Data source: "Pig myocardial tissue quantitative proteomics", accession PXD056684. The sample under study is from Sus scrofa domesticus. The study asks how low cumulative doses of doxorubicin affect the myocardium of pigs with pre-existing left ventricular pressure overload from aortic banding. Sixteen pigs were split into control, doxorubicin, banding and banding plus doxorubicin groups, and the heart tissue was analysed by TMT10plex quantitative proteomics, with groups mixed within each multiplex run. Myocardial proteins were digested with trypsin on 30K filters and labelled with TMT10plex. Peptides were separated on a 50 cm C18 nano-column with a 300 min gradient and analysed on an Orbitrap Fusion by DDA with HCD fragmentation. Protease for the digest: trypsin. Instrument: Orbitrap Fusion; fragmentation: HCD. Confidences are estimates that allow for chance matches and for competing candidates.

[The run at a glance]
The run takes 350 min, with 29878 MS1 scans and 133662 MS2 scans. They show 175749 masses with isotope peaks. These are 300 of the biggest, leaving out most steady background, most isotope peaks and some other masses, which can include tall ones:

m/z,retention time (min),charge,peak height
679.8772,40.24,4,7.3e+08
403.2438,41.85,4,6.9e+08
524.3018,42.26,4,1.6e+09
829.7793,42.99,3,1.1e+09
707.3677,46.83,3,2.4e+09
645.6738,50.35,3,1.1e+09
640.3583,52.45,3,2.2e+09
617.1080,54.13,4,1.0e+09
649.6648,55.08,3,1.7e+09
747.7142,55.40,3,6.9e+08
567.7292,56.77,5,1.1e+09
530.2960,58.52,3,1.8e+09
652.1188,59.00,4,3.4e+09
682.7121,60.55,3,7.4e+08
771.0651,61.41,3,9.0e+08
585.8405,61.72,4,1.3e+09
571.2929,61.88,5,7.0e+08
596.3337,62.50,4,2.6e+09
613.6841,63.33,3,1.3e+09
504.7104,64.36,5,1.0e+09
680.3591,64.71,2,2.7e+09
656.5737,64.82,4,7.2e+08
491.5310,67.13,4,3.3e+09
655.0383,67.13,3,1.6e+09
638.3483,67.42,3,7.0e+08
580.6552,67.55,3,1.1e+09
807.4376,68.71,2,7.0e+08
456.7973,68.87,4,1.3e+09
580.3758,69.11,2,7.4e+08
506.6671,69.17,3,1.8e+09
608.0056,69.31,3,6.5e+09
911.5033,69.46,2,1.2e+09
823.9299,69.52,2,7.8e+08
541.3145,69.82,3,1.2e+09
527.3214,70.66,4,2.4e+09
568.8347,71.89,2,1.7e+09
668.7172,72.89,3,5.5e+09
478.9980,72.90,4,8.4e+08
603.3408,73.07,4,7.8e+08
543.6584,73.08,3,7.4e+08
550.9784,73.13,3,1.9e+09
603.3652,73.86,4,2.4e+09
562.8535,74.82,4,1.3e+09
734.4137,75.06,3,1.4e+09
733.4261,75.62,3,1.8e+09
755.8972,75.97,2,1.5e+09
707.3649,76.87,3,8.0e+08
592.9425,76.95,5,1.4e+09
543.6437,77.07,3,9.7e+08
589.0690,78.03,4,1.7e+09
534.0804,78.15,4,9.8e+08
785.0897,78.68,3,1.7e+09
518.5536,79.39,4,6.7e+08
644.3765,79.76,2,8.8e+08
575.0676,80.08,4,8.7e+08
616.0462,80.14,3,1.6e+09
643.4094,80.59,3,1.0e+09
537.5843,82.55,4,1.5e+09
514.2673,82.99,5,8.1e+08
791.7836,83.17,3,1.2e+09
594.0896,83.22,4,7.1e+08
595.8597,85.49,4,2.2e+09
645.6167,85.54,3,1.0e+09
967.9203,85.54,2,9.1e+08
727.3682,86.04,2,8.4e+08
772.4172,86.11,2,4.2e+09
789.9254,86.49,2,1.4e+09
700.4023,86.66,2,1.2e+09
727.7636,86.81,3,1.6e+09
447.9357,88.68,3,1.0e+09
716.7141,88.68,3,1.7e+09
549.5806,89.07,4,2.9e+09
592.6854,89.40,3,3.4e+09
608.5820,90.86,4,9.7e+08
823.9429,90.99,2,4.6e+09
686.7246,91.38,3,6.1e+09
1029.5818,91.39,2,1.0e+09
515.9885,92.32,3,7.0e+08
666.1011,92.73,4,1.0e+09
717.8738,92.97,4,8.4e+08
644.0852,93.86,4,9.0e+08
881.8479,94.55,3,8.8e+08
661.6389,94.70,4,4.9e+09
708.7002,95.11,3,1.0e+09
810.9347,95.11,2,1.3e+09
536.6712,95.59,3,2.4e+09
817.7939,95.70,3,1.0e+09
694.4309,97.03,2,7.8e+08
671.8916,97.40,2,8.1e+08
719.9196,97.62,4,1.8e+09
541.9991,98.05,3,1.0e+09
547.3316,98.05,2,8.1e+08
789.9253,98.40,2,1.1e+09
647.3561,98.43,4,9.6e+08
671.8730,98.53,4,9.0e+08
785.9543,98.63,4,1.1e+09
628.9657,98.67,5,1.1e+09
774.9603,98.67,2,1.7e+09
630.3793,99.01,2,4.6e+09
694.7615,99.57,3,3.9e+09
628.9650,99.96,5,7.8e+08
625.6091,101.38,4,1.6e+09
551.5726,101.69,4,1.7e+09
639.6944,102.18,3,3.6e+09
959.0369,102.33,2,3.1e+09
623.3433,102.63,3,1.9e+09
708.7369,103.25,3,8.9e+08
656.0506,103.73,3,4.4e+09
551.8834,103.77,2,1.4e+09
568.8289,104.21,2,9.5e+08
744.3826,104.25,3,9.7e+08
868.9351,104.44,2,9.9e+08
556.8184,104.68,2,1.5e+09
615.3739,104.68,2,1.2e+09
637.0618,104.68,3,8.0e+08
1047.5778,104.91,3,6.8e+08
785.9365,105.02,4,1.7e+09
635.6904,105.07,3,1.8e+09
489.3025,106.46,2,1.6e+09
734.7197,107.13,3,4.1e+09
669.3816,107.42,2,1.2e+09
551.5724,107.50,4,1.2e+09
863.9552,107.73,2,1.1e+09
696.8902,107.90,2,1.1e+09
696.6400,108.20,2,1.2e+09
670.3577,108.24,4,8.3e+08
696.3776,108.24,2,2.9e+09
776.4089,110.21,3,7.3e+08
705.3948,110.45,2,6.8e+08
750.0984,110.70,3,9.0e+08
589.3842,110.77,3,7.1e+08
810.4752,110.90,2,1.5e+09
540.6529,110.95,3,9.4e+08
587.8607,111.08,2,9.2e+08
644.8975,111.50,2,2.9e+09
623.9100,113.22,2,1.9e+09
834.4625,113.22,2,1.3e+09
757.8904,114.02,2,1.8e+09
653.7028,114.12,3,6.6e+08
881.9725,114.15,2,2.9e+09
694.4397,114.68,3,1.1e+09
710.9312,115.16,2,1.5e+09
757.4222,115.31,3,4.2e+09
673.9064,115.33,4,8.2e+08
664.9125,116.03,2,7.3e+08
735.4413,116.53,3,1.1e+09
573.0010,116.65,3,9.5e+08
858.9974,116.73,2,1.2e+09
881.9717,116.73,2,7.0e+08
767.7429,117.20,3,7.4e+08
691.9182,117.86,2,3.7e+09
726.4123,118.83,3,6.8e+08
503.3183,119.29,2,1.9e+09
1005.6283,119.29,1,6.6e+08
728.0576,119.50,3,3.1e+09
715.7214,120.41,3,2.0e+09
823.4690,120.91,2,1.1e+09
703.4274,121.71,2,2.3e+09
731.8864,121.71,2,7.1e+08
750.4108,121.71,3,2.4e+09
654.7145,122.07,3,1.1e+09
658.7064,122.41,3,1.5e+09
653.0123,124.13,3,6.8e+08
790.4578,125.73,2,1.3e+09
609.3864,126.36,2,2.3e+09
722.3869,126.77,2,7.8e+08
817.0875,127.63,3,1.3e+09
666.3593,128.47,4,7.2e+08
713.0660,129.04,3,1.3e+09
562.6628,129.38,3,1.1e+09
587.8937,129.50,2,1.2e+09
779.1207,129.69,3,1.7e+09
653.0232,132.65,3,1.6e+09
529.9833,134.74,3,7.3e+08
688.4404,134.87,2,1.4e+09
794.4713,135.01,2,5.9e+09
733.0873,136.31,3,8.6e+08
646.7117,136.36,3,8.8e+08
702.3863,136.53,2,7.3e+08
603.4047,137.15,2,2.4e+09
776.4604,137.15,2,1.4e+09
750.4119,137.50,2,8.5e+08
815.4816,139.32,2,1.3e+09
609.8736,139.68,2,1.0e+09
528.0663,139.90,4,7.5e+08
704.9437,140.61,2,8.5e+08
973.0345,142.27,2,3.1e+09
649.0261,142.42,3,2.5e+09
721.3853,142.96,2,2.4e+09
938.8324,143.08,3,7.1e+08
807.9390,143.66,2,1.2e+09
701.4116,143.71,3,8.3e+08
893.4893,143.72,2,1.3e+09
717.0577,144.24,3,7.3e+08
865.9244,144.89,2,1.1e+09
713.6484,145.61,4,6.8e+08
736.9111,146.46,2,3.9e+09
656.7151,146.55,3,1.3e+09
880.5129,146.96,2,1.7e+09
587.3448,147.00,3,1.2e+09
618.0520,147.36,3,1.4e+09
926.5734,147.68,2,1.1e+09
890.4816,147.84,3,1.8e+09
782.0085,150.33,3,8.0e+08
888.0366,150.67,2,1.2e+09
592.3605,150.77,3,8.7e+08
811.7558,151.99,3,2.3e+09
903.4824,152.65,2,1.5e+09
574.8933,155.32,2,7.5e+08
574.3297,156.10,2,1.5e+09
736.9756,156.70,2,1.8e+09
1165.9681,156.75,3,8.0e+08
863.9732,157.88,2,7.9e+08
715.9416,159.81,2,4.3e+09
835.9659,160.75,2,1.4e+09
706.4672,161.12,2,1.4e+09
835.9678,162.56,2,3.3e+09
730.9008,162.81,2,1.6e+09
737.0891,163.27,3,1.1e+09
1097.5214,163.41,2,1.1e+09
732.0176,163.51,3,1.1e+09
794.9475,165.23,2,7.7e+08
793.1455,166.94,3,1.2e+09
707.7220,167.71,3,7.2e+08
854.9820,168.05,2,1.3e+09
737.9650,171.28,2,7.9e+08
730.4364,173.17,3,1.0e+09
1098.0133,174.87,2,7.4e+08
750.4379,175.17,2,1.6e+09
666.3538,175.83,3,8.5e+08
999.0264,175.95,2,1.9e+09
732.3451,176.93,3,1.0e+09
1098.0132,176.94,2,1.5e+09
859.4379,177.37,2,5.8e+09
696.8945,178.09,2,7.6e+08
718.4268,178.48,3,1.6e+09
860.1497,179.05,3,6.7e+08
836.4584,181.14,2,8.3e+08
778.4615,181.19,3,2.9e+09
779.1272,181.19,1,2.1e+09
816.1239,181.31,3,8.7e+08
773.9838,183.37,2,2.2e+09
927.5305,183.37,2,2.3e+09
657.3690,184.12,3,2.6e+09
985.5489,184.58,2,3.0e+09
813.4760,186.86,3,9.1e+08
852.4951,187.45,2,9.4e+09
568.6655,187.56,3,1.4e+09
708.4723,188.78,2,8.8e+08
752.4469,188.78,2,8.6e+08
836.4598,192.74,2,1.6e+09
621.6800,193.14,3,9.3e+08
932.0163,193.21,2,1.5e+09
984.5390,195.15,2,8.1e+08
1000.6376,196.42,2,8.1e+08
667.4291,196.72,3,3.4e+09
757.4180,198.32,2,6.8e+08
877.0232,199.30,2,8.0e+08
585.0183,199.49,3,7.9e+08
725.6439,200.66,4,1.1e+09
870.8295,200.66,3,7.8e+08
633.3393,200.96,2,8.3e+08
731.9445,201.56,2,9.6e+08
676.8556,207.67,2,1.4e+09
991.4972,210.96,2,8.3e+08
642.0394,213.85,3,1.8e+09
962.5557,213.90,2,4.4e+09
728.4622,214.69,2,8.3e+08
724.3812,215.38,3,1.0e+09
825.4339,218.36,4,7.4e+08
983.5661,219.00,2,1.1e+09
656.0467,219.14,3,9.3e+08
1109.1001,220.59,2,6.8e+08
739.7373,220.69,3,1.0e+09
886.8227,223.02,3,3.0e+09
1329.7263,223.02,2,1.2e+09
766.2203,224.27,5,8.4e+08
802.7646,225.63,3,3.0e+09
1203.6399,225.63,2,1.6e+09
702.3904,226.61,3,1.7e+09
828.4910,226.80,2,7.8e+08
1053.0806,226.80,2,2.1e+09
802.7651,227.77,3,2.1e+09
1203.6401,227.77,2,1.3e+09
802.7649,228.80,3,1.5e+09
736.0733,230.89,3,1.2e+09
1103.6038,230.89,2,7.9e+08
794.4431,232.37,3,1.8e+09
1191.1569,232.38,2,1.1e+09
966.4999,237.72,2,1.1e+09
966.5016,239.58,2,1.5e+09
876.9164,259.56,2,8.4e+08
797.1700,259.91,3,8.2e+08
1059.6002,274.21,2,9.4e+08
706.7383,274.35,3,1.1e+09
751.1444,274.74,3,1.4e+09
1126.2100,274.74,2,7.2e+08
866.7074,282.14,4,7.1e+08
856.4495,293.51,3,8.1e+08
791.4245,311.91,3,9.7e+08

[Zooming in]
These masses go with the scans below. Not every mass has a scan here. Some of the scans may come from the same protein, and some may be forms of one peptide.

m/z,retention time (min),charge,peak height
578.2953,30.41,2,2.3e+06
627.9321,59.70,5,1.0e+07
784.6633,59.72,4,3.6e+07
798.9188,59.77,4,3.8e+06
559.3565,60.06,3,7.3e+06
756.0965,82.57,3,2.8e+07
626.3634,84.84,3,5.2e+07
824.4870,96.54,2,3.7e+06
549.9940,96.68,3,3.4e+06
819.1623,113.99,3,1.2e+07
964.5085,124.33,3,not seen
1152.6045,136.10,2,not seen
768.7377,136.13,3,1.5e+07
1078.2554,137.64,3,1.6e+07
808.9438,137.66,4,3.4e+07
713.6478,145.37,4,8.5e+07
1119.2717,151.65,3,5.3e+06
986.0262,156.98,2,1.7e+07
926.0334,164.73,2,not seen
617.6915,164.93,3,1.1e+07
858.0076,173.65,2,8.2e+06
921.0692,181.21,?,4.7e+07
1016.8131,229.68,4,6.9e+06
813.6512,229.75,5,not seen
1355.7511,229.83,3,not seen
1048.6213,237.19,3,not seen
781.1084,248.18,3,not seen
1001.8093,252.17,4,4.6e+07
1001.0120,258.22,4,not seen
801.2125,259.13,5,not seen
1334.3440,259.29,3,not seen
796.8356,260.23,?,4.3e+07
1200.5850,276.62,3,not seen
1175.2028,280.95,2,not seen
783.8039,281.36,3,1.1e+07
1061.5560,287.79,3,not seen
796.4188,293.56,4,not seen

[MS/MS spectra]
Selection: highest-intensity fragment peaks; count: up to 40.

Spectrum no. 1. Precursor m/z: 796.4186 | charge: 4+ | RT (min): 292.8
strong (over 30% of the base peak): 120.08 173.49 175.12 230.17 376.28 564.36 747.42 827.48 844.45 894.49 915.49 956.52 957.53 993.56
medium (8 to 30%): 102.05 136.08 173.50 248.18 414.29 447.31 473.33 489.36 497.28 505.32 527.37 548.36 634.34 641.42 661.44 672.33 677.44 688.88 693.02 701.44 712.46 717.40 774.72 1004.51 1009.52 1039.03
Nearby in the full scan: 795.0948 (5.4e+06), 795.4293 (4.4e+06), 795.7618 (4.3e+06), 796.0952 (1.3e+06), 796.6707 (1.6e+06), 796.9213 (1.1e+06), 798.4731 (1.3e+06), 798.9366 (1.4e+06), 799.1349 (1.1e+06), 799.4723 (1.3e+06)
Assignment: [TMT6plex]-ASESISEAVQETEAPYISIAC[Carbamidomethyl]DLIK[TMT6plex]
How sure: tentative
Annotated peaks: [(102.05, "immonium E"), (136.08, "immonium Y"), (230.17, "tag ion"), (376.28, "y1"), (489.36, "y2"), (717.40, "b5"), (1004.51, "b8")]
Likely also present: [TMT6plex]-ALINADELANDVAGAEALLDR/3 at m/z 795.09, with y1 175.12, b2 414.29, b3 527.37, b4 641.42, b5 712.46, b6 827.48, y8 844.45, y9 915.49, b7 956.52

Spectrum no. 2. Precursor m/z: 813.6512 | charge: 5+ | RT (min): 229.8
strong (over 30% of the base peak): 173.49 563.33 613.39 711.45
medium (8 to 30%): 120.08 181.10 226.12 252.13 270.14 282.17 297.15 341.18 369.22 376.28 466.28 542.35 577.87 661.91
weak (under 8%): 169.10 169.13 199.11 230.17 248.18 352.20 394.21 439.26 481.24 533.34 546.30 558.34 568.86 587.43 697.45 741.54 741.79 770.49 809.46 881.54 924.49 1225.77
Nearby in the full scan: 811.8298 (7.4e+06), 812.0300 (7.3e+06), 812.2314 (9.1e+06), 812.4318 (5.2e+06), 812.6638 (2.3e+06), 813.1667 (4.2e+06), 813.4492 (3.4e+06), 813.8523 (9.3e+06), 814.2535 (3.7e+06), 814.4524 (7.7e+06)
Assignment: [TMT6plex]-K[TMT6plex]PAAGLSAAPVPTAAAAPSPAGAPLLDFGNDFVPPPPR
How sure: good
Annotated peaks: [(120.08, "immonium F"), (169.10, "internal PA"), (181.10, "internal PT-H2O"), (199.11, "internal PT"), (226.12, "internal PAG"), (230.17, "tag ion"), (252.13, "internal PTA-H2O"), (270.14, "internal PTA"), (282.17, "y5++"), (297.15, "internal PAAG"), (341.18, "internal PTAA"), (352.20, "y3-NH3"), (369.22, "y3"), (394.21, "internal PAGAP"), (439.26, "internal PLLD"), (466.28, "y4"), (481.24, "internal PSPAGA"), (533.34, "b7-H2O++"), (542.35, "b7++"), (546.30, "y5-NH3"), (563.33, "y5"), (568.86, "b8-H2O++"), (577.87, "b8++"), (587.43, "b1"), (613.39, "b9++"), (661.91, "b10++"), (711.45, "b11++"), (809.46, "y7"), (881.54, "b15++"), (924.49, "y8"), (1225.77, "b9")]

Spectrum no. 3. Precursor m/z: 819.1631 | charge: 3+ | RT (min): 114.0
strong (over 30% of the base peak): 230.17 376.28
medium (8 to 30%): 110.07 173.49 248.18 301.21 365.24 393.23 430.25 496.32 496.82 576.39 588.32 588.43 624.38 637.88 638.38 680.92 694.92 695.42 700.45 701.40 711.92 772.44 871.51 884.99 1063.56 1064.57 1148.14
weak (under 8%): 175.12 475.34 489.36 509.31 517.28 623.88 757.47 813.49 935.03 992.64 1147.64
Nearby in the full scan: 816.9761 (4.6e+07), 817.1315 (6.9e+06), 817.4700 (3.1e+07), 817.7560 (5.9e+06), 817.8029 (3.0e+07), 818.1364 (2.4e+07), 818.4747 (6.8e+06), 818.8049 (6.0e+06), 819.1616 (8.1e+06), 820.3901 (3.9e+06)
Assignment: [TMT6plex]-AESAIAVANPK[TMT6plex]EEVIVK[TMT6plex]
How sure: firm
Annotated peaks: [(230.17, "tag ion"), (301.21, "b1"), (376.28, "y1"), (430.25, "b2"), (475.34, "y2"), (517.28, "b3"), (588.32, "b4"), (588.43, "y3"), (700.45, "y8++"), (701.40, "b5"), (757.47, "y9++"), (772.44, "b6"), (813.49, "precursor-NH3+++"), (871.51, "b7"), (884.99, "b13++")]

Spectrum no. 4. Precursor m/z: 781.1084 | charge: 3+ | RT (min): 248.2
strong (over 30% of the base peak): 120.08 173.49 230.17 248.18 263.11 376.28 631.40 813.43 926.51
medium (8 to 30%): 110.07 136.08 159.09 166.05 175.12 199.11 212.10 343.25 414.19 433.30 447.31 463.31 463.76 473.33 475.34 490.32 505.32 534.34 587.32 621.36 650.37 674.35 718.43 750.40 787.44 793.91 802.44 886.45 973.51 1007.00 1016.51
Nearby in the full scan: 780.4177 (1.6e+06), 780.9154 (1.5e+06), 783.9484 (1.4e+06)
Assignment: [TMT6plex]-YVASYLLAALGGNTSPSAK[TMT6plex]
How sure: good
Annotated peaks: [(136.08, "immonium Y"), (230.17, "tag ion"), (376.28, "y1"), (447.31, "y2"), (534.34, "y3"), (631.40, "y4"), (650.37, "b4"), (718.43, "y5"), (802.44, "y6-NH3"), (813.43, "b5"), (926.51, "b6"), (973.51, "y8-NH3")]

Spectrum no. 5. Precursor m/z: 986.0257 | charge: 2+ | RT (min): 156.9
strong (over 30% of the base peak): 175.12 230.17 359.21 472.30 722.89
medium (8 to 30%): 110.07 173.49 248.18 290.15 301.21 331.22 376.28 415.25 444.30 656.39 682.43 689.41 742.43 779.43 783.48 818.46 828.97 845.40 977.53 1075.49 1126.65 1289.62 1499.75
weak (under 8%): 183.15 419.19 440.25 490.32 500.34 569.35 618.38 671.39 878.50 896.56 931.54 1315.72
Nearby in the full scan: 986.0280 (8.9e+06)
Assignment: [TMT6plex]-ELPITLTEPVTEEDR
How sure: firm
Annotated peaks: [(175.12, "y1"), (230.17, "tag ion"), (290.15, "y2"), (331.22, "a1"), (359.21, "b1"), (419.19, "y3"), (444.30, "a2"), (472.30, "b2"), (569.35, "b3"), (682.43, "b4"), (783.48, "b5"), (845.40, "y7"), (896.56, "b6"), (1075.49, "y9"), (1126.65, "b8"), (1289.62, "y11"), (1499.75, "y13")]

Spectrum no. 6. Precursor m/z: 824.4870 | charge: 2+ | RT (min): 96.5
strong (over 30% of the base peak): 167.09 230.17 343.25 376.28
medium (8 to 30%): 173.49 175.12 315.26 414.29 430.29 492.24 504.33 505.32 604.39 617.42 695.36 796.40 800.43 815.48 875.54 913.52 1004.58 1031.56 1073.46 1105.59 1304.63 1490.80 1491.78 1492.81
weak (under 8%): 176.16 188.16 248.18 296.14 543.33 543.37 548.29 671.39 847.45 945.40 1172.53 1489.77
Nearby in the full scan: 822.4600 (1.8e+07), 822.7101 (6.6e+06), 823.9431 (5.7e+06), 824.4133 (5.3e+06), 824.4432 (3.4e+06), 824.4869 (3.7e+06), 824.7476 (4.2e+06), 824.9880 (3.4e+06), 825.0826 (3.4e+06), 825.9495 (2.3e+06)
Assignment: [TMT6plex]-LSLGSQTDLQK[TMT6plex]
How sure: firm
Annotated peaks: [(230.17, "tag ion"), (315.26, "a1"), (343.25, "b1"), (376.28, "y1"), (430.29, "b2"), (504.33, "y2"), (543.37, "b3"), (617.42, "y3"), (815.48, "b6"), (1031.56, "b8")]
Likely also present: [TMT6plex]-LAEQELIETSER/2 at m/z 823.94, with y1 175.12, b2 414.29, y4 492.24, b3 543.33, b4 671.39, b5 800.43, y7 847.45, b6 913.52, y11 1304.63

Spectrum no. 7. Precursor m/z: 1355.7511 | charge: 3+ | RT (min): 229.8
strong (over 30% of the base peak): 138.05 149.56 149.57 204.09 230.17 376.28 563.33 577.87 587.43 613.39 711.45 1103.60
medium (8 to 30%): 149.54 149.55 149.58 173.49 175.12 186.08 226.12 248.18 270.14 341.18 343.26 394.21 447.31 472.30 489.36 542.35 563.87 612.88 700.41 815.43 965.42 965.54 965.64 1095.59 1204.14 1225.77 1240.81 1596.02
Assignment: [TMT6plex]-K[TMT6plex]PAAGLSAAPVPTAAAAPSPAGAPLLDFGNDFVPPPPR selected as M+1
How sure: tentative
Annotated peaks: [(175.12, "y1"), (226.12, "internal PAG"), (230.17, "tag ion"), (270.14, "internal PTA"), (341.18, "internal PTAA"), (394.21, "internal PAGAP"), (542.35, "b7++"), (563.33, "y5"), (577.87, "b8++"), (587.43, "b1"), (613.39, "b9++"), (711.45, "b11++"), (1225.77, "b9")]

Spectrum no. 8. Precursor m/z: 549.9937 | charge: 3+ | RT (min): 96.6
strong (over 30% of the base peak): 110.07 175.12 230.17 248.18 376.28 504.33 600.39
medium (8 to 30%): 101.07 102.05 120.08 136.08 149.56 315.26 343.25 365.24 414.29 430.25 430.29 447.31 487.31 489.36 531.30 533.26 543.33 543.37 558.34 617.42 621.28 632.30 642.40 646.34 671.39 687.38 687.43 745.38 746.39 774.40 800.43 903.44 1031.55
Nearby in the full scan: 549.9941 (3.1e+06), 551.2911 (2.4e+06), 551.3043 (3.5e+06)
Same neutral mass as scan 6, at another charge and at about the same time. Shared peaks include scan 6's b1, b2, b3, b8, y1, y2 and y3.
Assignment: [TMT6plex]-LSLGSQTDLQK[TMT6plex]
How sure: firm
Annotated peaks: [(101.07, "immonium Q"), (230.17, "tag ion"), (315.26, "a1"), (343.25, "b1"), (376.28, "y1"), (430.29, "b2"), (487.31, "y2-NH3"), (504.33, "y2"), (543.37, "b3"), (600.39, "b4"), (617.42, "y3"), (687.43, "b5"), (1031.55, "b8")]

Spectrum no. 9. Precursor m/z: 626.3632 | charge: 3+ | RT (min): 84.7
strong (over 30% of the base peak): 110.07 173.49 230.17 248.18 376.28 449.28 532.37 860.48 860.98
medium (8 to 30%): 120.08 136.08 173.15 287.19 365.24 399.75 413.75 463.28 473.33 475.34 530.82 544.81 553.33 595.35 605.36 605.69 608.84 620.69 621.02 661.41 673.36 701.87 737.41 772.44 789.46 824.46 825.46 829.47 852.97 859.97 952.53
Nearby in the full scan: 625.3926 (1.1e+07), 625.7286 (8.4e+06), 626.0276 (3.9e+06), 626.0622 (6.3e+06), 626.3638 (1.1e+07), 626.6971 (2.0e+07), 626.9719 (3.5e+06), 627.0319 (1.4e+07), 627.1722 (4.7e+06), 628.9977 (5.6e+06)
Assignment: unknown

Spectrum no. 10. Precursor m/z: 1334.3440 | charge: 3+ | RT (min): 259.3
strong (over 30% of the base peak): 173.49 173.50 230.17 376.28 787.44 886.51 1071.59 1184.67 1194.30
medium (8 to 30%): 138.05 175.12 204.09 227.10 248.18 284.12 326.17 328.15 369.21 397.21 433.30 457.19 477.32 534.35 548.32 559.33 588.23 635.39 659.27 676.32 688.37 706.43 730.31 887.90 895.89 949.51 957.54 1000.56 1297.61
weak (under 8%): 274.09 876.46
Assignment: [TMT6plex]-VTEEVVANIPEGLTPDLVQEAC[Carbamidomethyl]ESELNEATGTK[TMT6plex]
How sure: good
Annotated peaks: [(230.17, "tag ion"), (284.12, "internal PEG"), (326.17, "internal PDL"), (369.21, "internal GLTP"), (376.28, "y1"), (397.21, "internal IPEG"), (477.32, "y2"), (534.35, "y3"), (559.33, "b3"), (635.39, "y4"), (688.37, "b4"), (706.43, "y5"), (787.44, "b5"), (886.51, "b6"), (949.51, "y7"), (957.54, "b7"), (1071.59, "b8"), (1184.67, "b9")]

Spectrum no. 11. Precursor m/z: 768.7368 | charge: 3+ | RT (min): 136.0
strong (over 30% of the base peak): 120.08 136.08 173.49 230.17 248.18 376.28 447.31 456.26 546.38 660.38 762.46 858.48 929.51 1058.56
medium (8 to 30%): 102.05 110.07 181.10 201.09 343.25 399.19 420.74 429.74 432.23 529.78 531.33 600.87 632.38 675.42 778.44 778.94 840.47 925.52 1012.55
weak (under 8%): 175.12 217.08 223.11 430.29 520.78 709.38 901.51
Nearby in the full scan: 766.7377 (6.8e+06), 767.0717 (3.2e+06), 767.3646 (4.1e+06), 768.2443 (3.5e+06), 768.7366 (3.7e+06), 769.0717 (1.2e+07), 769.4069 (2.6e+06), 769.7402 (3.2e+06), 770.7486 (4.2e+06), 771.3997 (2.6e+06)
Assignment: [TMT6plex]-LSTEPTAEFSSYSEVAK[TMT6plex]
How sure: firm
Annotated peaks: [(102.05, "immonium E"), (120.08, "immonium F"), (136.08, "immonium Y"), (201.09, "internal AE"), (217.08, "internal SE"), (230.17, "tag ion"), (343.25, "b1"), (376.28, "y1"), (399.19, "internal EPTA"), (430.29, "b2"), (447.31, "y2"), (531.33, "b3"), (546.38, "y3"), (632.38, "a4"), (660.38, "b4"), (675.42, "y4"), (762.46, "y5"), (840.47, "b6-H2O"), (858.48, "b6"), (901.51, "a7"), (925.52, "y6"), (929.51, "b7"), (1012.55, "y7"), (1058.56, "b8")]

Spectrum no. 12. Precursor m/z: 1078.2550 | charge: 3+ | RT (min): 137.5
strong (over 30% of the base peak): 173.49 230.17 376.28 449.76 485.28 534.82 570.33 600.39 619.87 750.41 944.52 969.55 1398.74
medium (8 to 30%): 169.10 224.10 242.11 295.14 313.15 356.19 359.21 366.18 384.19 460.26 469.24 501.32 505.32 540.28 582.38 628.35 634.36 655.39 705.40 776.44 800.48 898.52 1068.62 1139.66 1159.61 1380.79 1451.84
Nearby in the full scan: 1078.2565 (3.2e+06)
Assignment: [TMT6plex]-LASVPSGGAVAVAAAPGSAAPAAGSAPAAAEEK[TMT6plex]
How sure: firm
Annotated peaks: [(169.10, "internal AP"), (224.10, "internal PSG-H2O"), (230.17, "tag ion"), (242.11, "internal PSG"), (313.15, "internal APGS"), (376.28, "y1"), (384.19, "internal PGSAA"), (469.24, "internal PSGGAV"), (501.32, "b3"), (505.32, "y2"), (582.38, "b4-H2O"), (600.39, "b4"), (634.36, "y3"), (705.40, "y4"), (776.44, "y5"), (898.52, "b8"), (944.52, "y7"), (969.55, "b9"), (1068.62, "b10"), (1139.66, "b11"), (1159.61, "y10"), (1380.79, "b14"), (1398.74, "y13"), (1451.84, "b15")]

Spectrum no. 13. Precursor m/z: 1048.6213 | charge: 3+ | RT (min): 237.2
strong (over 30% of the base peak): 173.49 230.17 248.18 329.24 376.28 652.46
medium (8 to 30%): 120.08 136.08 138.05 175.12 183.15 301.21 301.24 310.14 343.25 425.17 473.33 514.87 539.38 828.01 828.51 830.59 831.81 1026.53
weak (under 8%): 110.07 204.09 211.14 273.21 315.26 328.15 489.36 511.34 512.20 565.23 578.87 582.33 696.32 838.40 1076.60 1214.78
Assignment: [TMT6plex]-VPLLPPDDSALAAPTEIADVVK[TMT6plex]PK[TMT6plex]
How sure: good
Annotated peaks: [(230.17, "tag ion"), (301.24, "a1"), (310.14, "internal PPD"), (328.15, "internal PTE"), (329.24, "b1"), (376.28, "y1"), (425.17, "internal PPDD"), (473.33, "y2"), (512.20, "internal PPDDS"), (514.87, "y5++"), (539.38, "b3"), (652.46, "b4"), (828.01, "y11++"), (828.51, "y11++ M+1"), (830.59, "y3"), (1214.78, "y7")]

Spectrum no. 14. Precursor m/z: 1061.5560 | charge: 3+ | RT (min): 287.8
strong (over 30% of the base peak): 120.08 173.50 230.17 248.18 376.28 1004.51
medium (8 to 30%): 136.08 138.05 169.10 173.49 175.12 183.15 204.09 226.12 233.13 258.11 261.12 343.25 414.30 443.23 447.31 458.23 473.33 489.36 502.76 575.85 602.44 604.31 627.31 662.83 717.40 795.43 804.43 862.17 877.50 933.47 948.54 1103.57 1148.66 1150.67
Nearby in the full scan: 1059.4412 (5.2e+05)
Assignment: [TMT6plex]-ASESISEAVQETEAPYISIAC[Carbamidomethyl]DLIK[TMT6plex]
How sure: firm
Annotated peaks: [(136.08, "immonium Y"), (230.17, "tag ion"), (376.28, "y1"), (489.36, "y2"), (602.44, "y3"), (604.31, "b4"), (717.40, "b5"), (804.43, "b6"), (877.50, "y5"), (933.47, "b7"), (948.54, "y6"), (1004.51, "b8"), (1103.57, "b9"), (1148.66, "y8")]

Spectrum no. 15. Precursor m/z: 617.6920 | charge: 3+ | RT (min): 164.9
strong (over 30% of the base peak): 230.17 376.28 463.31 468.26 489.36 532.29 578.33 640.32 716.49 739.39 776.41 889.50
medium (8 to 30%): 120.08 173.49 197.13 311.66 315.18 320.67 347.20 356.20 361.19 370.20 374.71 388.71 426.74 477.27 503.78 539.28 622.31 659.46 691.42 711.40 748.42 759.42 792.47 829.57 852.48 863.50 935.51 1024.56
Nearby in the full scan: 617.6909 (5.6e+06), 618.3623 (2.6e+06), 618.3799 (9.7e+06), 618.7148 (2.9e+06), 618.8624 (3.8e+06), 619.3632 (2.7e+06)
Assignment: [TMT6plex]-TSNPFLVATLDSK[TMT6plex]
How sure: firm
Annotated peaks: [(120.08, "immonium F"), (230.17, "tag ion"), (376.28, "y1"), (463.31, "y2"), (532.29, "b3"), (578.33, "y3"), (691.42, "y4"), (748.42, "a5"), (776.41, "b5"), (792.47, "y5"), (863.50, "y6"), (889.50, "b6")]

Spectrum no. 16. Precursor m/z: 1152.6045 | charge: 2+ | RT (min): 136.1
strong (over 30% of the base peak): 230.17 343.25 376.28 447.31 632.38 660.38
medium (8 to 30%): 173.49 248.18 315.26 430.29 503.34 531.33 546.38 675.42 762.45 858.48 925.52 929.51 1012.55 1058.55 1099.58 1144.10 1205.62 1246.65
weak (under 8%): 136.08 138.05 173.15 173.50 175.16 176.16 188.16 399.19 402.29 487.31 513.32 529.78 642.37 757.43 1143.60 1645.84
The same neutral mass as scan 11, at another charge and at about the same time. Recurring here: scan 11's b8, y1, y2, y3, y4, y5, y6 and y7.
Assignment: [TMT6plex]-LSTEPTAEFSSYSEVAK[TMT6plex]
How sure: firm
Annotated peaks: [(136.08, "immonium Y"), (230.17, "tag ion"), (315.26, "a1"), (343.25, "b1"), (376.28, "y1"), (399.19, "internal EPTA"), (402.29, "a2"), (430.29, "b2"), (447.31, "y2"), (503.34, "a3"), (513.32, "b3-H2O"), (531.33, "b3"), (546.38, "y3"), (632.38, "a4"), (642.37, "b4-H2O"), (660.38, "b4"), (675.42, "y4"), (757.43, "b5"), (762.45, "y5"), (858.48, "b6"), (925.52, "y6"), (929.51, "b7"), (1012.55, "y7"), (1058.55, "b8"), (1099.58, "y8"), (1143.60, "precursor-H2O++"), (1144.10, "precursor-NH3++"), (1205.62, "b9"), (1246.65, "y9")]

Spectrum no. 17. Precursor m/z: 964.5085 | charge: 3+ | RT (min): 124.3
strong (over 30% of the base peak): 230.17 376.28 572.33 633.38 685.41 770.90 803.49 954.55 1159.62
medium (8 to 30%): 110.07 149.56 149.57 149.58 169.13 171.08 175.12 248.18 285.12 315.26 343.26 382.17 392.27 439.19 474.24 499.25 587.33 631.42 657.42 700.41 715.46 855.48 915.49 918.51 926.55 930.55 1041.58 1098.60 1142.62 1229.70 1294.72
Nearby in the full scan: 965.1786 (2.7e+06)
Assignment: [TMT6plex]-EDDEDSK[TMT6plex]PK[TMT6plex]PNSDLEAGK[TMT6plex] selected as M+1
How sure: speculative
Runners-up: [TMT6plex]-GFGSTAWTGQDQPRRVVVLMTEAR, speculative; [TMT6plex]-EDDEDSK[TMT6plex]PK[TMT6plex]PN[Deamidated]SDLEAGK[TMT6plex], speculative
Annotated peaks (first sequence): [(230.17, "tag ion"), (376.28, "y1"), (474.24, "b2"), (633.38, "y4"), (1142.62, "y15-H2O++"), (1159.62, "y9")]

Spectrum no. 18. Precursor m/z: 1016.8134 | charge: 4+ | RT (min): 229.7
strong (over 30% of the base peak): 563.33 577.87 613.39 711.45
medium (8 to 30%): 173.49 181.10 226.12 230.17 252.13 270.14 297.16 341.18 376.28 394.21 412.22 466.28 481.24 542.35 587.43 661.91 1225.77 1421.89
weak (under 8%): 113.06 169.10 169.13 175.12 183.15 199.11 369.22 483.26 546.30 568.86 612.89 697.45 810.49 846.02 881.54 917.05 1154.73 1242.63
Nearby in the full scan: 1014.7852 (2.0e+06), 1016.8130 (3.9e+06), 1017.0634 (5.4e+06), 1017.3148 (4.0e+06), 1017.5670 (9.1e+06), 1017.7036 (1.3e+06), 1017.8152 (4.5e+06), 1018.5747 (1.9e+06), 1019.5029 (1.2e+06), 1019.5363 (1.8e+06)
Same neutral mass as scan 2, at another charge and at about the same time. Shared peaks include scan 2's b9, b9++, b10++, b11++, b15++, y3, y4 and y5.
Assignment: [TMT6plex]-K[TMT6plex]PAAGLSAAPVPTAAAAPSPAGAPLLDFGNDFVPPPPR
How sure: good
Annotated peaks: [(169.10, "internal PA"), (175.12, "y1"), (181.10, "internal PT-H2O"), (199.11, "internal PT"), (226.12, "internal PAG"), (230.17, "tag ion"), (252.13, "internal PTA-H2O"), (270.14, "internal PTA"), (297.16, "internal PAAG"), (341.18, "internal PTAA"), (369.22, "y3"), (394.21, "internal PAGAP"), (412.22, "internal PTAAA"), (466.28, "y4"), (481.24, "internal PSPAGA"), (483.26, "internal PTAAAA"), (542.35, "b7++"), (546.30, "y5-NH3"), (563.33, "y5"), (568.86, "b8-H2O++"), (577.87, "b8++"), (587.43, "b1"), (613.39, "b9++"), (661.91, "b10++"), (711.45, "b11++"), (846.02, "b14++"), (881.54, "b15++"), (917.05, "b16++"), (1154.73, "b8"), (1225.77, "b9"), (1242.63, "y11"), (1421.89, "b11")]

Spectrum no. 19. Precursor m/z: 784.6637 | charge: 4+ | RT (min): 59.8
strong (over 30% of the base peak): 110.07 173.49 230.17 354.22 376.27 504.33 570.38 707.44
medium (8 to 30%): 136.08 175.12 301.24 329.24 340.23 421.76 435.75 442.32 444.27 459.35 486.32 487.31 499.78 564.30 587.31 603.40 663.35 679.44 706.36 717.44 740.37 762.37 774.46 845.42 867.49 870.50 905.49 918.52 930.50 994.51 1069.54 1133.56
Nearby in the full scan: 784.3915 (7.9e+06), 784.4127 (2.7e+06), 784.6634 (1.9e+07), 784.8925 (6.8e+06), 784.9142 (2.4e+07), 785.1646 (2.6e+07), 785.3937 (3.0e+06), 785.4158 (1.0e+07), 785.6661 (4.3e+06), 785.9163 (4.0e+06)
Assignment: [TMT6plex]-VLQHYQEC[Carbamidomethyl]DK[TMT6plex]VEETGSGNVQK[TMT6plex]
How sure: firm
Annotated peaks: [(110.07, "immonium H"), (136.08, "immonium Y"), (230.17, "tag ion"), (301.24, "a1"), (329.24, "b1"), (354.22, "b4++"), (376.27, "y1"), (435.75, "b5++"), (442.32, "b2"), (486.32, "y2-H2O"), (487.31, "y2-NH3"), (499.78, "b6++"), (504.33, "y2"), (564.30, "b7++"), (570.38, "b3"), (587.31, "b10+++"), (603.40, "y3"), (663.35, "b12+++"), (679.44, "a4"), (706.36, "b13+++"), (707.44, "b4"), (717.44, "y4"), (774.46, "y5"), (867.49, "y12++"), (870.50, "b5"), (918.52, "y7"), (994.51, "b12++"), (1069.54, "y15++"), (1133.56, "y16++")]

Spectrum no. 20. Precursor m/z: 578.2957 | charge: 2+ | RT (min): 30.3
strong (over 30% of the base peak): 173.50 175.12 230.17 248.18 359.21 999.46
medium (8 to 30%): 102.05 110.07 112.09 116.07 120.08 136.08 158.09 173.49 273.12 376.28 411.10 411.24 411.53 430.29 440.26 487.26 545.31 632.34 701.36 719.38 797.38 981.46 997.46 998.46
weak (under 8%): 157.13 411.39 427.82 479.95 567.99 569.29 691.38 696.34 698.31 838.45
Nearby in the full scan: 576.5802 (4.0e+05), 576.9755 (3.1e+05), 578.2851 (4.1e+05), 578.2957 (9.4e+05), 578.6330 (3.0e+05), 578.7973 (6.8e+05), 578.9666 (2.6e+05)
Assignment: [TMT6plex]-EVSSSFDR
How sure: firm
Annotated peaks: [(102.05, "immonium E"), (112.09, "immonium R-NH3"), (120.08, "immonium F"), (158.09, "y1-NH3"), (175.12, "y1"), (230.17, "tag ion"), (273.12, "y2-NH3"), (359.21, "b1"), (430.29, "a2"), (545.31, "b3"), (569.29, "precursor-H2O++"), (632.34, "b4"), (691.38, "a5"), (698.31, "y6"), (701.36, "b5-H2O"), (719.38, "b5"), (797.38, "y7"), (981.46, "b7")]

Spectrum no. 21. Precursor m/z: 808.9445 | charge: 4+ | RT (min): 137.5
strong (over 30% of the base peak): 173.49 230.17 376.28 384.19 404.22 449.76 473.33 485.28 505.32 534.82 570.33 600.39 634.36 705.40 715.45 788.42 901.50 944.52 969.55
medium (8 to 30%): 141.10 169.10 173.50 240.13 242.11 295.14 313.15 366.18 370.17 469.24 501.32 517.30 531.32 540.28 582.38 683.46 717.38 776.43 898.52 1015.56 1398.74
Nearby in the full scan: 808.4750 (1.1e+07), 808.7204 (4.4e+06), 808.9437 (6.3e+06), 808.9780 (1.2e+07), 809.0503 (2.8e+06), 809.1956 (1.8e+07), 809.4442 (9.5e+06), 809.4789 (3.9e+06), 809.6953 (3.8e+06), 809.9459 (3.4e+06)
The same neutral mass as scan 12, at another charge and at about the same time. Shared peaks include that scan's b9, y1, y2, y3, y4, y5, y7 and y13.
Assignment: [TMT6plex]-LASVPSGGAVAVAAAPGSAAPAAGSAPAAAEEK[TMT6plex]
How sure: good
Annotated peaks: [(230.17, "tag ion"), (240.13, "internal AAP"), (242.11, "internal PSG"), (313.15, "internal APGS"), (370.17, "internal PSGGA"), (376.28, "y1"), (384.19, "internal PGSAA"), (469.24, "internal PSGGAV"), (473.33, "a3"), (501.32, "b3"), (505.32, "y2"), (582.38, "b4-H2O"), (600.39, "b4"), (634.36, "y3"), (705.40, "y4"), (776.43, "y5"), (898.52, "b8"), (944.52, "y7"), (969.55, "b9"), (1015.56, "y8"), (1398.74, "y13")]

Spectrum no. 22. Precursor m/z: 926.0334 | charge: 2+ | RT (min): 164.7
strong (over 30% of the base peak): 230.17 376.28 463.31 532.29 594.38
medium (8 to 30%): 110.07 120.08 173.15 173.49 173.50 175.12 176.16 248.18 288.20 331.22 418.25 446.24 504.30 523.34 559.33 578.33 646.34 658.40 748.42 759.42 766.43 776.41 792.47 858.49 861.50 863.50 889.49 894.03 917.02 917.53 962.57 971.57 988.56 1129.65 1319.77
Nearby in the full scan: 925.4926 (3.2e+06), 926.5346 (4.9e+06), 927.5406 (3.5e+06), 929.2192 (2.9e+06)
The same neutral mass as scan 15, in a different charge state and at about the same time. Shared peaks include scan 15's b3, b5, b6, y1, y2, y3, y5 and y6.
Assignment: [TMT6plex]-TSNPFLVATLDSK[TMT6plex]
How sure: firm
Annotated peaks: [(120.08, "immonium F"), (230.17, "tag ion"), (331.22, "b1"), (376.28, "y1"), (418.25, "b2"), (463.31, "y2"), (504.30, "a3"), (532.29, "b3"), (578.33, "y3"), (748.42, "a5"), (776.41, "b5"), (792.47, "y5"), (861.50, "a6"), (863.50, "y6"), (889.49, "b6"), (917.02, "precursor-H2O++"), (917.53, "precursor-NH3++"), (962.57, "y7"), (988.56, "b7"), (1319.77, "y10")]
Likely also present: [TMT6plex]-NQSSLVLIGDAFK[TMT6plex]/2 at m/z 925.54, with y2 523.34, y3 594.38, b4 646.34, b5 759.42, y5 766.43, b6 858.49, b7 971.57

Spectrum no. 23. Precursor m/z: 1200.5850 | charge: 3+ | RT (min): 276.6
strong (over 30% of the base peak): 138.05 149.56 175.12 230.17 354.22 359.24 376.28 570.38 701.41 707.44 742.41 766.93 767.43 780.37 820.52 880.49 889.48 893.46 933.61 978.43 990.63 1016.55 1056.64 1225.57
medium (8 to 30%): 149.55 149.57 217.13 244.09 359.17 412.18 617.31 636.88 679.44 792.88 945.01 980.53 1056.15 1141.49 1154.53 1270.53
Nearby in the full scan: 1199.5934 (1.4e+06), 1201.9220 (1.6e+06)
Assignment: [TMT6plex]-DGSGAYITC[Carbamidomethyl]APFNPTATENVSTNIFPLLEDR
How sure: good
Annotated peaks: [(175.12, "y1"), (230.17, "tag ion"), (359.17, "internal PFN"), (617.31, "b5"), (742.41, "y6"), (780.37, "b6"), (889.48, "y7"), (893.46, "b7"), (1154.53, "b9"), (1225.57, "b10")]
Likely also present: [TMT6plex]-VLGAHIIGPGAGEMINEAALALEYGASC[Carbamidomethyl]EDIAR/3 at m/z 1199.95, with y3 359.24, b4 570.38, b5 707.44, b6 820.52, b7 933.61, y9 978.43, b8 990.63, y10 1141.49, y11 1270.53

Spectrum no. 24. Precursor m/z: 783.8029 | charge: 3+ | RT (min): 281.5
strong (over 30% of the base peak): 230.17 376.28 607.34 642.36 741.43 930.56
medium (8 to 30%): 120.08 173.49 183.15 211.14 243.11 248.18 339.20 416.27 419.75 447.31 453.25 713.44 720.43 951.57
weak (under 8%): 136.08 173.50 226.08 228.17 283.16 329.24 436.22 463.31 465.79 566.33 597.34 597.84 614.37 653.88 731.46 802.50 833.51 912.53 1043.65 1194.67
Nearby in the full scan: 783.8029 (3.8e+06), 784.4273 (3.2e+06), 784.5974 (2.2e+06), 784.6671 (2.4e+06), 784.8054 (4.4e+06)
Assignment: [TMT6plex]-VSPEVPLQNLLPLIC[Carbamidomethyl]AK[TMT6plex]
How sure: firm
Annotated peaks: [(183.15, "internal PL-CO"), (211.14, "internal PL"), (230.17, "tag ion"), (243.11, "internal QN"), (329.24, "b1"), (339.20, "internal PLQ"), (376.28, "y1"), (416.27, "b2"), (447.31, "y2"), (453.25, "internal PLQN"), (465.79, "y6++"), (566.33, "internal PLQNL"), (607.34, "y3"), (614.37, "a4"), (642.36, "b4"), (713.44, "a5"), (720.43, "y4"), (741.43, "b5"), (833.51, "y5"), (930.56, "y6"), (951.57, "b7"), (1043.65, "y7")]

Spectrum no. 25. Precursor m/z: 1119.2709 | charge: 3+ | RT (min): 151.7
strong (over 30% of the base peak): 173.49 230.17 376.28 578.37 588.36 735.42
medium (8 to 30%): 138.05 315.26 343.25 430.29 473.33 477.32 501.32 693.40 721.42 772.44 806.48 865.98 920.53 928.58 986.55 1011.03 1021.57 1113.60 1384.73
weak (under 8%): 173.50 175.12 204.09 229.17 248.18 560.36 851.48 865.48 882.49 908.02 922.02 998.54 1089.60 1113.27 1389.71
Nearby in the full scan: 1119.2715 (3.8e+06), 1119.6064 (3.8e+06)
Assignment: [TMT6plex]-LSASPSPEGGK[TMT6plex]PYLESFQTNLDTTK[TMT6plex] selected as M+1
How sure: good
Runners-up: [TMT6plex]-LSASPSPEGGK[TMT6plex]PYLESFQ[Deamidated]TNLDTTK[TMT6plex], speculative
Either deamidation, or the instrument picked a heavier isotope.
Annotated peaks (first sequence): [(230.17, "tag ion"), (315.26, "a1"), (343.25, "b1"), (376.28, "y1"), (430.29, "b2"), (473.33, "a3"), (477.32, "y2"), (501.32, "b3"), (560.36, "y3-H2O"), (578.37, "y3"), (588.36, "b4"), (693.40, "y4"), (735.42, "b11++"), (772.44, "b6"), (806.48, "y5"), (851.48, "b7-H2O"), (865.48, "b13++"), (865.98, "b13++ M+1"), (920.53, "y6"), (922.02, "b14++"), (986.55, "b15++"), (998.54, "b8"), (1021.57, "y7"), (1113.27, "precursor-NH3+++"), (1113.60, "y15-NH3++")]

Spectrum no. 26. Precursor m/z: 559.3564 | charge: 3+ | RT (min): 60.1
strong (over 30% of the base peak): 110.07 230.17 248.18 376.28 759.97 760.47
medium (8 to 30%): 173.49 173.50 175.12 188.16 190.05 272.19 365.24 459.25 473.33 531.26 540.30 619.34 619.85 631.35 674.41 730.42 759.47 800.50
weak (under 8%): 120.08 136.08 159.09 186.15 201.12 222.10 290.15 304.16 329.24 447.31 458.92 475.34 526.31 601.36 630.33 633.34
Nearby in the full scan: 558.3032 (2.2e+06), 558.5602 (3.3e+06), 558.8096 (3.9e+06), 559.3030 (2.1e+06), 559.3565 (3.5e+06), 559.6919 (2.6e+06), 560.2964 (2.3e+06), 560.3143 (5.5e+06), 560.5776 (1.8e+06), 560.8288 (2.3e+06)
Assignment: [TMT6plex]-VSGIK[TMT6plex]EEVK[TMT6plex]
How sure: good
Annotated peaks: [(230.17, "tag ion"), (329.24, "b1"), (376.28, "y1"), (475.34, "y2"), (601.36, "b7++"), (674.41, "y8++")]

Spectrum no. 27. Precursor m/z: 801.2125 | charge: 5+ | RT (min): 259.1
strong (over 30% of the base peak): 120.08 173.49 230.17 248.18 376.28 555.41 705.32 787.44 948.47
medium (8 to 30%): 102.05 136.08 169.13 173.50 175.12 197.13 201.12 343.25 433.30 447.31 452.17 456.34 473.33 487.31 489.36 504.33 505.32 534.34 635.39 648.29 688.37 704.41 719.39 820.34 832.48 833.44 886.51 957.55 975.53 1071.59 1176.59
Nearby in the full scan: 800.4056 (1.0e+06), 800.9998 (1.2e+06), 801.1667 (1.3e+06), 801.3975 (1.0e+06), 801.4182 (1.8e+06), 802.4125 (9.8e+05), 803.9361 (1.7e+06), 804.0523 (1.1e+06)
Assignment: [TMT6plex]-VTEEVVANIPEGLTPDLVQEAC[Carbamidomethyl]ESELNEATGTK[TMT6plex] selected as M+1
How sure: good
Annotated peaks: [(102.05, "immonium E"), (230.17, "tag ion"), (376.28, "y1"), (534.34, "y3"), (635.39, "y4"), (688.37, "b4"), (787.44, "b5"), (886.51, "b6"), (957.55, "b7"), (1071.59, "b8")]

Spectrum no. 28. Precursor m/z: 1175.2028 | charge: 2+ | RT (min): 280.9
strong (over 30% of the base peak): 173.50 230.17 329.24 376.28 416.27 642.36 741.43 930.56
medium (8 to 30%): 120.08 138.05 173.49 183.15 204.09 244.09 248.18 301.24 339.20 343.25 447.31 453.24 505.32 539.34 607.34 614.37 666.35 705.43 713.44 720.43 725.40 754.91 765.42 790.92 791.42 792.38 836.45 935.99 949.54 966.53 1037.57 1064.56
The same neutral mass as scan 24, in a different charge state. Recurring here: that scan's b2, b4, b5, y1, y2, y3, y4 and y6.
Assignment: [TMT6plex]-VSPEVPLQNLLPLIC[Carbamidomethyl]AK[TMT6plex]
How sure: firm
Annotated peaks: [(230.17, "tag ion"), (301.24, "a1"), (329.24, "b1"), (339.20, "internal PLQ"), (376.28, "y1"), (416.27, "b2"), (447.31, "y2"), (453.24, "internal PLQN"), (607.34, "y3"), (614.37, "a4"), (642.36, "b4"), (713.44, "a5"), (720.43, "y4"), (741.43, "b5"), (930.56, "y6")]

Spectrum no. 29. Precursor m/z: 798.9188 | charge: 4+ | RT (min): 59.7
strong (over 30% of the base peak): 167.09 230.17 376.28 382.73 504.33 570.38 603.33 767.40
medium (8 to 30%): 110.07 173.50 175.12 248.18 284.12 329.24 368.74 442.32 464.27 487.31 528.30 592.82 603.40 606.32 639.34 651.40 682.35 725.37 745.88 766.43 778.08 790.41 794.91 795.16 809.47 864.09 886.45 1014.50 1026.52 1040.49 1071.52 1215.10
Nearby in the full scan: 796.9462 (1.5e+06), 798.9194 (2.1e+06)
Compared with scan 19, the neutral mass is about 57.02 Da heavier. Recurring here: that scan's b1, b2, b3, y1, y2 and y3. Shifted by that mass, divided by the ion's charge: scan 19's b4++ to 382.73, b5++ to 464.27, b6++ to 528.30, b7++ to 592.82, b10+++ to 606.32.
Assignment: [TMT6plex]-VLQH[Carbamidomethyl]YQEC[Carbamidomethyl]DK[TMT6plex]VEETGSGNVQK[TMT6plex]
How sure: good
Annotated peaks: [(110.07, "immonium H"), (230.17, "tag ion"), (329.24, "b1"), (376.28, "y1"), (382.73, "b4++"), (442.32, "b2"), (464.27, "b5++"), (487.31, "y2-NH3"), (504.33, "y2"), (528.30, "b6++"), (570.38, "b3"), (592.82, "b7++"), (603.40, "y3"), (606.32, "b10+++"), (682.35, "b12+++"), (725.37, "b13+++"), (864.09, "b18+++"), (1215.10, "y17++")]

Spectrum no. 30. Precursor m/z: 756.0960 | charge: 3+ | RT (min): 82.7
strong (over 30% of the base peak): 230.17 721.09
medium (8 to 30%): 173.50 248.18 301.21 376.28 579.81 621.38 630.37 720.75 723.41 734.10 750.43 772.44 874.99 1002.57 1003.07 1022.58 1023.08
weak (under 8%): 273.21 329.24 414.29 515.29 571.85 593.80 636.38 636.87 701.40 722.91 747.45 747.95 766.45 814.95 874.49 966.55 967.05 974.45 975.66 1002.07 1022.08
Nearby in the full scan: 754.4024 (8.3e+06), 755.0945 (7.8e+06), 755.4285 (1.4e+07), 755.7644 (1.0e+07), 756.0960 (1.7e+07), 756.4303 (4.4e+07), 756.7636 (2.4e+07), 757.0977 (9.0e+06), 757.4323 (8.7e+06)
Assignment: [TMT6plex]-AATDDSATTEVEIK[TMT6plex]K[TMT6plex]
How sure: tentative
Annotated peaks: [(230.17, "tag ion"), (273.21, "a1"), (301.21, "b1"), (376.28, "y1"), (750.43, "precursor-NH3+++"), (975.66, "y4")]

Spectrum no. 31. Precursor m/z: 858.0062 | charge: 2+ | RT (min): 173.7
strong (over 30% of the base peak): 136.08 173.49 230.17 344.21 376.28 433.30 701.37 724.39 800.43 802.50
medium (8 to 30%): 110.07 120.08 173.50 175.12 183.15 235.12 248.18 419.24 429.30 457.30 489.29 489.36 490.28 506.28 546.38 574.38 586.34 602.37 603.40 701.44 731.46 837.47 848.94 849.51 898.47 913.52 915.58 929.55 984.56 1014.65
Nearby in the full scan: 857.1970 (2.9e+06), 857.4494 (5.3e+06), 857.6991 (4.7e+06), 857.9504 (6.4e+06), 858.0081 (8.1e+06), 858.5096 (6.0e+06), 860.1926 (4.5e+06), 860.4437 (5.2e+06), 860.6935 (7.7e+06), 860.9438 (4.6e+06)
Assignment: [TMT6plex]-NIEDVIAQGIGK[TMT6plex]
How sure: firm
Annotated peaks: [(230.17, "tag ion"), (344.21, "b1"), (376.28, "y1"), (429.30, "a2"), (433.30, "y2"), (457.30, "b2"), (546.38, "y3"), (586.34, "b3"), (603.40, "y4"), (701.37, "b4"), (731.46, "y5"), (800.43, "b5"), (802.50, "y6"), (913.52, "b6"), (915.58, "y7"), (984.56, "b7"), (1014.65, "y8")]

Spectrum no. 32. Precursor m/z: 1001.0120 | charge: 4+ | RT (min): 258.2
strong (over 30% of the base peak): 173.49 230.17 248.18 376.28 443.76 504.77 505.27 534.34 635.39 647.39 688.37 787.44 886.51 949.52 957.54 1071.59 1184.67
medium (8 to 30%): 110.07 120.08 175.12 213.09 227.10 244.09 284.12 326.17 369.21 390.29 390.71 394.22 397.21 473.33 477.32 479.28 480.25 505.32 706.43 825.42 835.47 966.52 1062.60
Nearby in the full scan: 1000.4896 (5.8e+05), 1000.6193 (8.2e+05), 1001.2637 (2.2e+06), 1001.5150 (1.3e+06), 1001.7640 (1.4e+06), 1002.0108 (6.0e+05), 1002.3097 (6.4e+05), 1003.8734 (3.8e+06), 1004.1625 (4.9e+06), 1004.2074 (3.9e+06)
The same neutral mass as scan 10, at another charge. Shared peaks include that scan's b8, b9, y1, y2, y3, y4, y5 and y7.
Assignment: [TMT6plex]-VTEEVVANIPEGLTPDLVQEAC[Carbamidomethyl]ESELNEATGTK[TMT6plex]
How sure: good
Annotated peaks: [(213.09, "internal PD"), (227.10, "internal PE"), (230.17, "tag ion"), (244.09, "internal NE"), (284.12, "internal PEG"), (326.17, "internal PDL"), (369.21, "internal GLTP"), (376.28, "y1"), (397.21, "internal IPEG"), (477.32, "y2"), (534.34, "y3"), (635.39, "y4"), (688.37, "b4"), (706.43, "y5"), (787.44, "b5"), (835.47, "y6"), (886.51, "b6"), (949.52, "y7"), (957.54, "b7"), (1062.60, "y8"), (1071.59, "b8"), (1184.67, "b9")]

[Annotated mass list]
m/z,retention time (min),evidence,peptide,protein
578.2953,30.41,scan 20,[TMT6plex]-EVSSSFDR,Mitochondrial carrier homolog 2 (A0A480ND03)
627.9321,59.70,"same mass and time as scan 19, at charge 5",[TMT6plex]-VLQHYQEC[Carbamidomethyl]DK[TMT6plex]VEETGSGNVQK[TMT6plex],Mitochondrial carrier homolog 2 (A0A480ND03)
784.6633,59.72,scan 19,[TMT6plex]-VLQHYQEC[Carbamidomethyl]DK[TMT6plex]VEETGSGNVQK[TMT6plex],Mitochondrial carrier homolog 2 (A0A480ND03)
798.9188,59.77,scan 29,[TMT6plex]-VLQH[Carbamidomethyl]YQEC[Carbamidomethyl]DK[TMT6plex]VEETGSGNVQK[TMT6plex],Mitochondrial carrier homolog 2 (A0A480ND03)
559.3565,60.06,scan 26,[TMT6plex]-VSGIK[TMT6plex]EEVK[TMT6plex],RTN4
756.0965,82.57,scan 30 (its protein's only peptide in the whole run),[TMT6plex]-AATDDSATTEVEIK[TMT6plex]K[TMT6plex] (uncertain),"Sodium channel protein (A0A8D1SXW5), if the peptide is right (rests on one peptide)"
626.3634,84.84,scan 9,unassigned,-
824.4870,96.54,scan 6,[TMT6plex]-LSLGSQTDLQK[TMT6plex],Protein cordon-bleu isoform X1 (A0A480EDX6)
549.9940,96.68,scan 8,[TMT6plex]-LSLGSQTDLQK[TMT6plex],Protein cordon-bleu isoform X1 (A0A480EDX6)
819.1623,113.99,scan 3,[TMT6plex]-AESAIAVANPK[TMT6plex]EEVIVK[TMT6plex],RTN4
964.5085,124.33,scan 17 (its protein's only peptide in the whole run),[TMT6plex]-EDDEDSK[TMT6plex]PK[TMT6plex]PNSDLEAGK[TMT6plex] selected as M+1 (only a guess),"Sodium channel protein (A0A8D1SXW5), if the peptide is right (rests on one peptide)"
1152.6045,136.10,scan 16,[TMT6plex]-LSTEPTAEFSSYSEVAK[TMT6plex],RTN4
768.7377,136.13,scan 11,[TMT6plex]-LSTEPTAEFSSYSEVAK[TMT6plex],RTN4
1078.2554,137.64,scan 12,[TMT6plex]-LASVPSGGAVAVAAAPGSAAPAAGSAPAAAEEK[TMT6plex],Large ribosomal subunit protein P2 (A0A480VEA4)
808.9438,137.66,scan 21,[TMT6plex]-LASVPSGGAVAVAAAPGSAAPAAGSAPAAAEEK[TMT6plex],Large ribosomal subunit protein P2 (A0A480VEA4)
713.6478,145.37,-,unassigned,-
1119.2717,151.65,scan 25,[TMT6plex]-LSASPSPEGGK[TMT6plex]PYLESFQTNLDTTK[TMT6plex] selected as M+1,RTN4
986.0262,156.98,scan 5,[TMT6plex]-ELPITLTEPVTEEDR,RTN4
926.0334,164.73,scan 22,[TMT6plex]-TSNPFLVATLDSK[TMT6plex],RTN4
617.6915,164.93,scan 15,[TMT6plex]-TSNPFLVATLDSK[TMT6plex],RTN4
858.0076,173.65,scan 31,[TMT6plex]-NIEDVIAQGIGK[TMT6plex],Large ribosomal subunit protein P2 (A0A480VEA4)
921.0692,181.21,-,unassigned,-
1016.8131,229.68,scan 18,[TMT6plex]-K[TMT6plex]PAAGLSAAPVPTAAAAPSPAGAPLLDFGNDFVPPPPR,RTN4
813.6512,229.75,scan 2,[TMT6plex]-K[TMT6plex]PAAGLSAAPVPTAAAAPSPAGAPLLDFGNDFVPPPPR,RTN4
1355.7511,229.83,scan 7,[TMT6plex]-K[TMT6plex]PAAGLSAAPVPTAAAAPSPAGAPLLDFGNDFVPPPPR selected as M+1 (uncertain),"RTN4, if the peptide is right"
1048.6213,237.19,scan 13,[TMT6plex]-VPLLPPDDSALAAPTEIADVVK[TMT6plex]PK[TMT6plex],a variant or close relative of RTN4
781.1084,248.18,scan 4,[TMT6plex]-YVASYLLAALGGNTSPSAK[TMT6plex],Large ribosomal subunit protein P2 (A0A480VEA4)
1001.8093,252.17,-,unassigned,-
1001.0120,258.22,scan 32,[TMT6plex]-VTEEVVANIPEGLTPDLVQEAC[Carbamidomethyl]ESELNEATGTK[TMT6plex],RTN4
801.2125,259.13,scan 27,[TMT6plex]-VTEEVVANIPEGLTPDLVQEAC[Carbamidomethyl]ESELNEATGTK[TMT6plex] selected as M+1,RTN4
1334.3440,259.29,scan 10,[TMT6plex]-VTEEVVANIPEGLTPDLVQEAC[Carbamidomethyl]ESELNEATGTK[TMT6plex],RTN4
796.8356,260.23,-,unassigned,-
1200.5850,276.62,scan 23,[TMT6plex]-DGSGAYITC[Carbamidomethyl]APFNPTATENVSTNIFPLLEDR,RTN4
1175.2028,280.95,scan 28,[TMT6plex]-VSPEVPLQNLLPLIC[Carbamidomethyl]AK[TMT6plex],Protein cordon-bleu isoform X1 (A0A480EDX6)
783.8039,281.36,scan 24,[TMT6plex]-VSPEVPLQNLLPLIC[Carbamidomethyl]AK[TMT6plex],Protein cordon-bleu isoform X1 (A0A480EDX6)
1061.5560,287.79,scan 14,[TMT6plex]-ASESISEAVQETEAPYISIAC[Carbamidomethyl]DLIK[TMT6plex],RTN4
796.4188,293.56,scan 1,[TMT6plex]-ASESISEAVQETEAPYISIAC[Carbamidomethyl]DLIK[TMT6plex] (uncertain),"RTN4, if the peptide is right"

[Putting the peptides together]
- Scans 2, 3, 5, 10, 11, 13, 14, 15, 16, 18, 22, 23, 25, 26, 27 and 32: 11 peptides of Reticulon (RTN4, A0A8D1UIZ3) or of its close relatives. Scans 1 and 7 may belong here too.
- Scans 4, 12, 21 and 31: 3 peptides of Large ribosomal subunit protein P2 (A0A480VEA4). These scans cover residues 82-100 and 129-173 of its 194 residues.
- Scans 6, 8, 24 and 28: 2 peptides of Protein cordon-bleu isoform X1 (A0A480EDX6). These scans cover residues 171-187 and 363-373 of its 1336 residues.
- Scans 19, 20 and 29: 2 peptides of Mitochondrial carrier homolog 2 (A0A480ND03). These scans cover residues 91-119 of its 308 residues.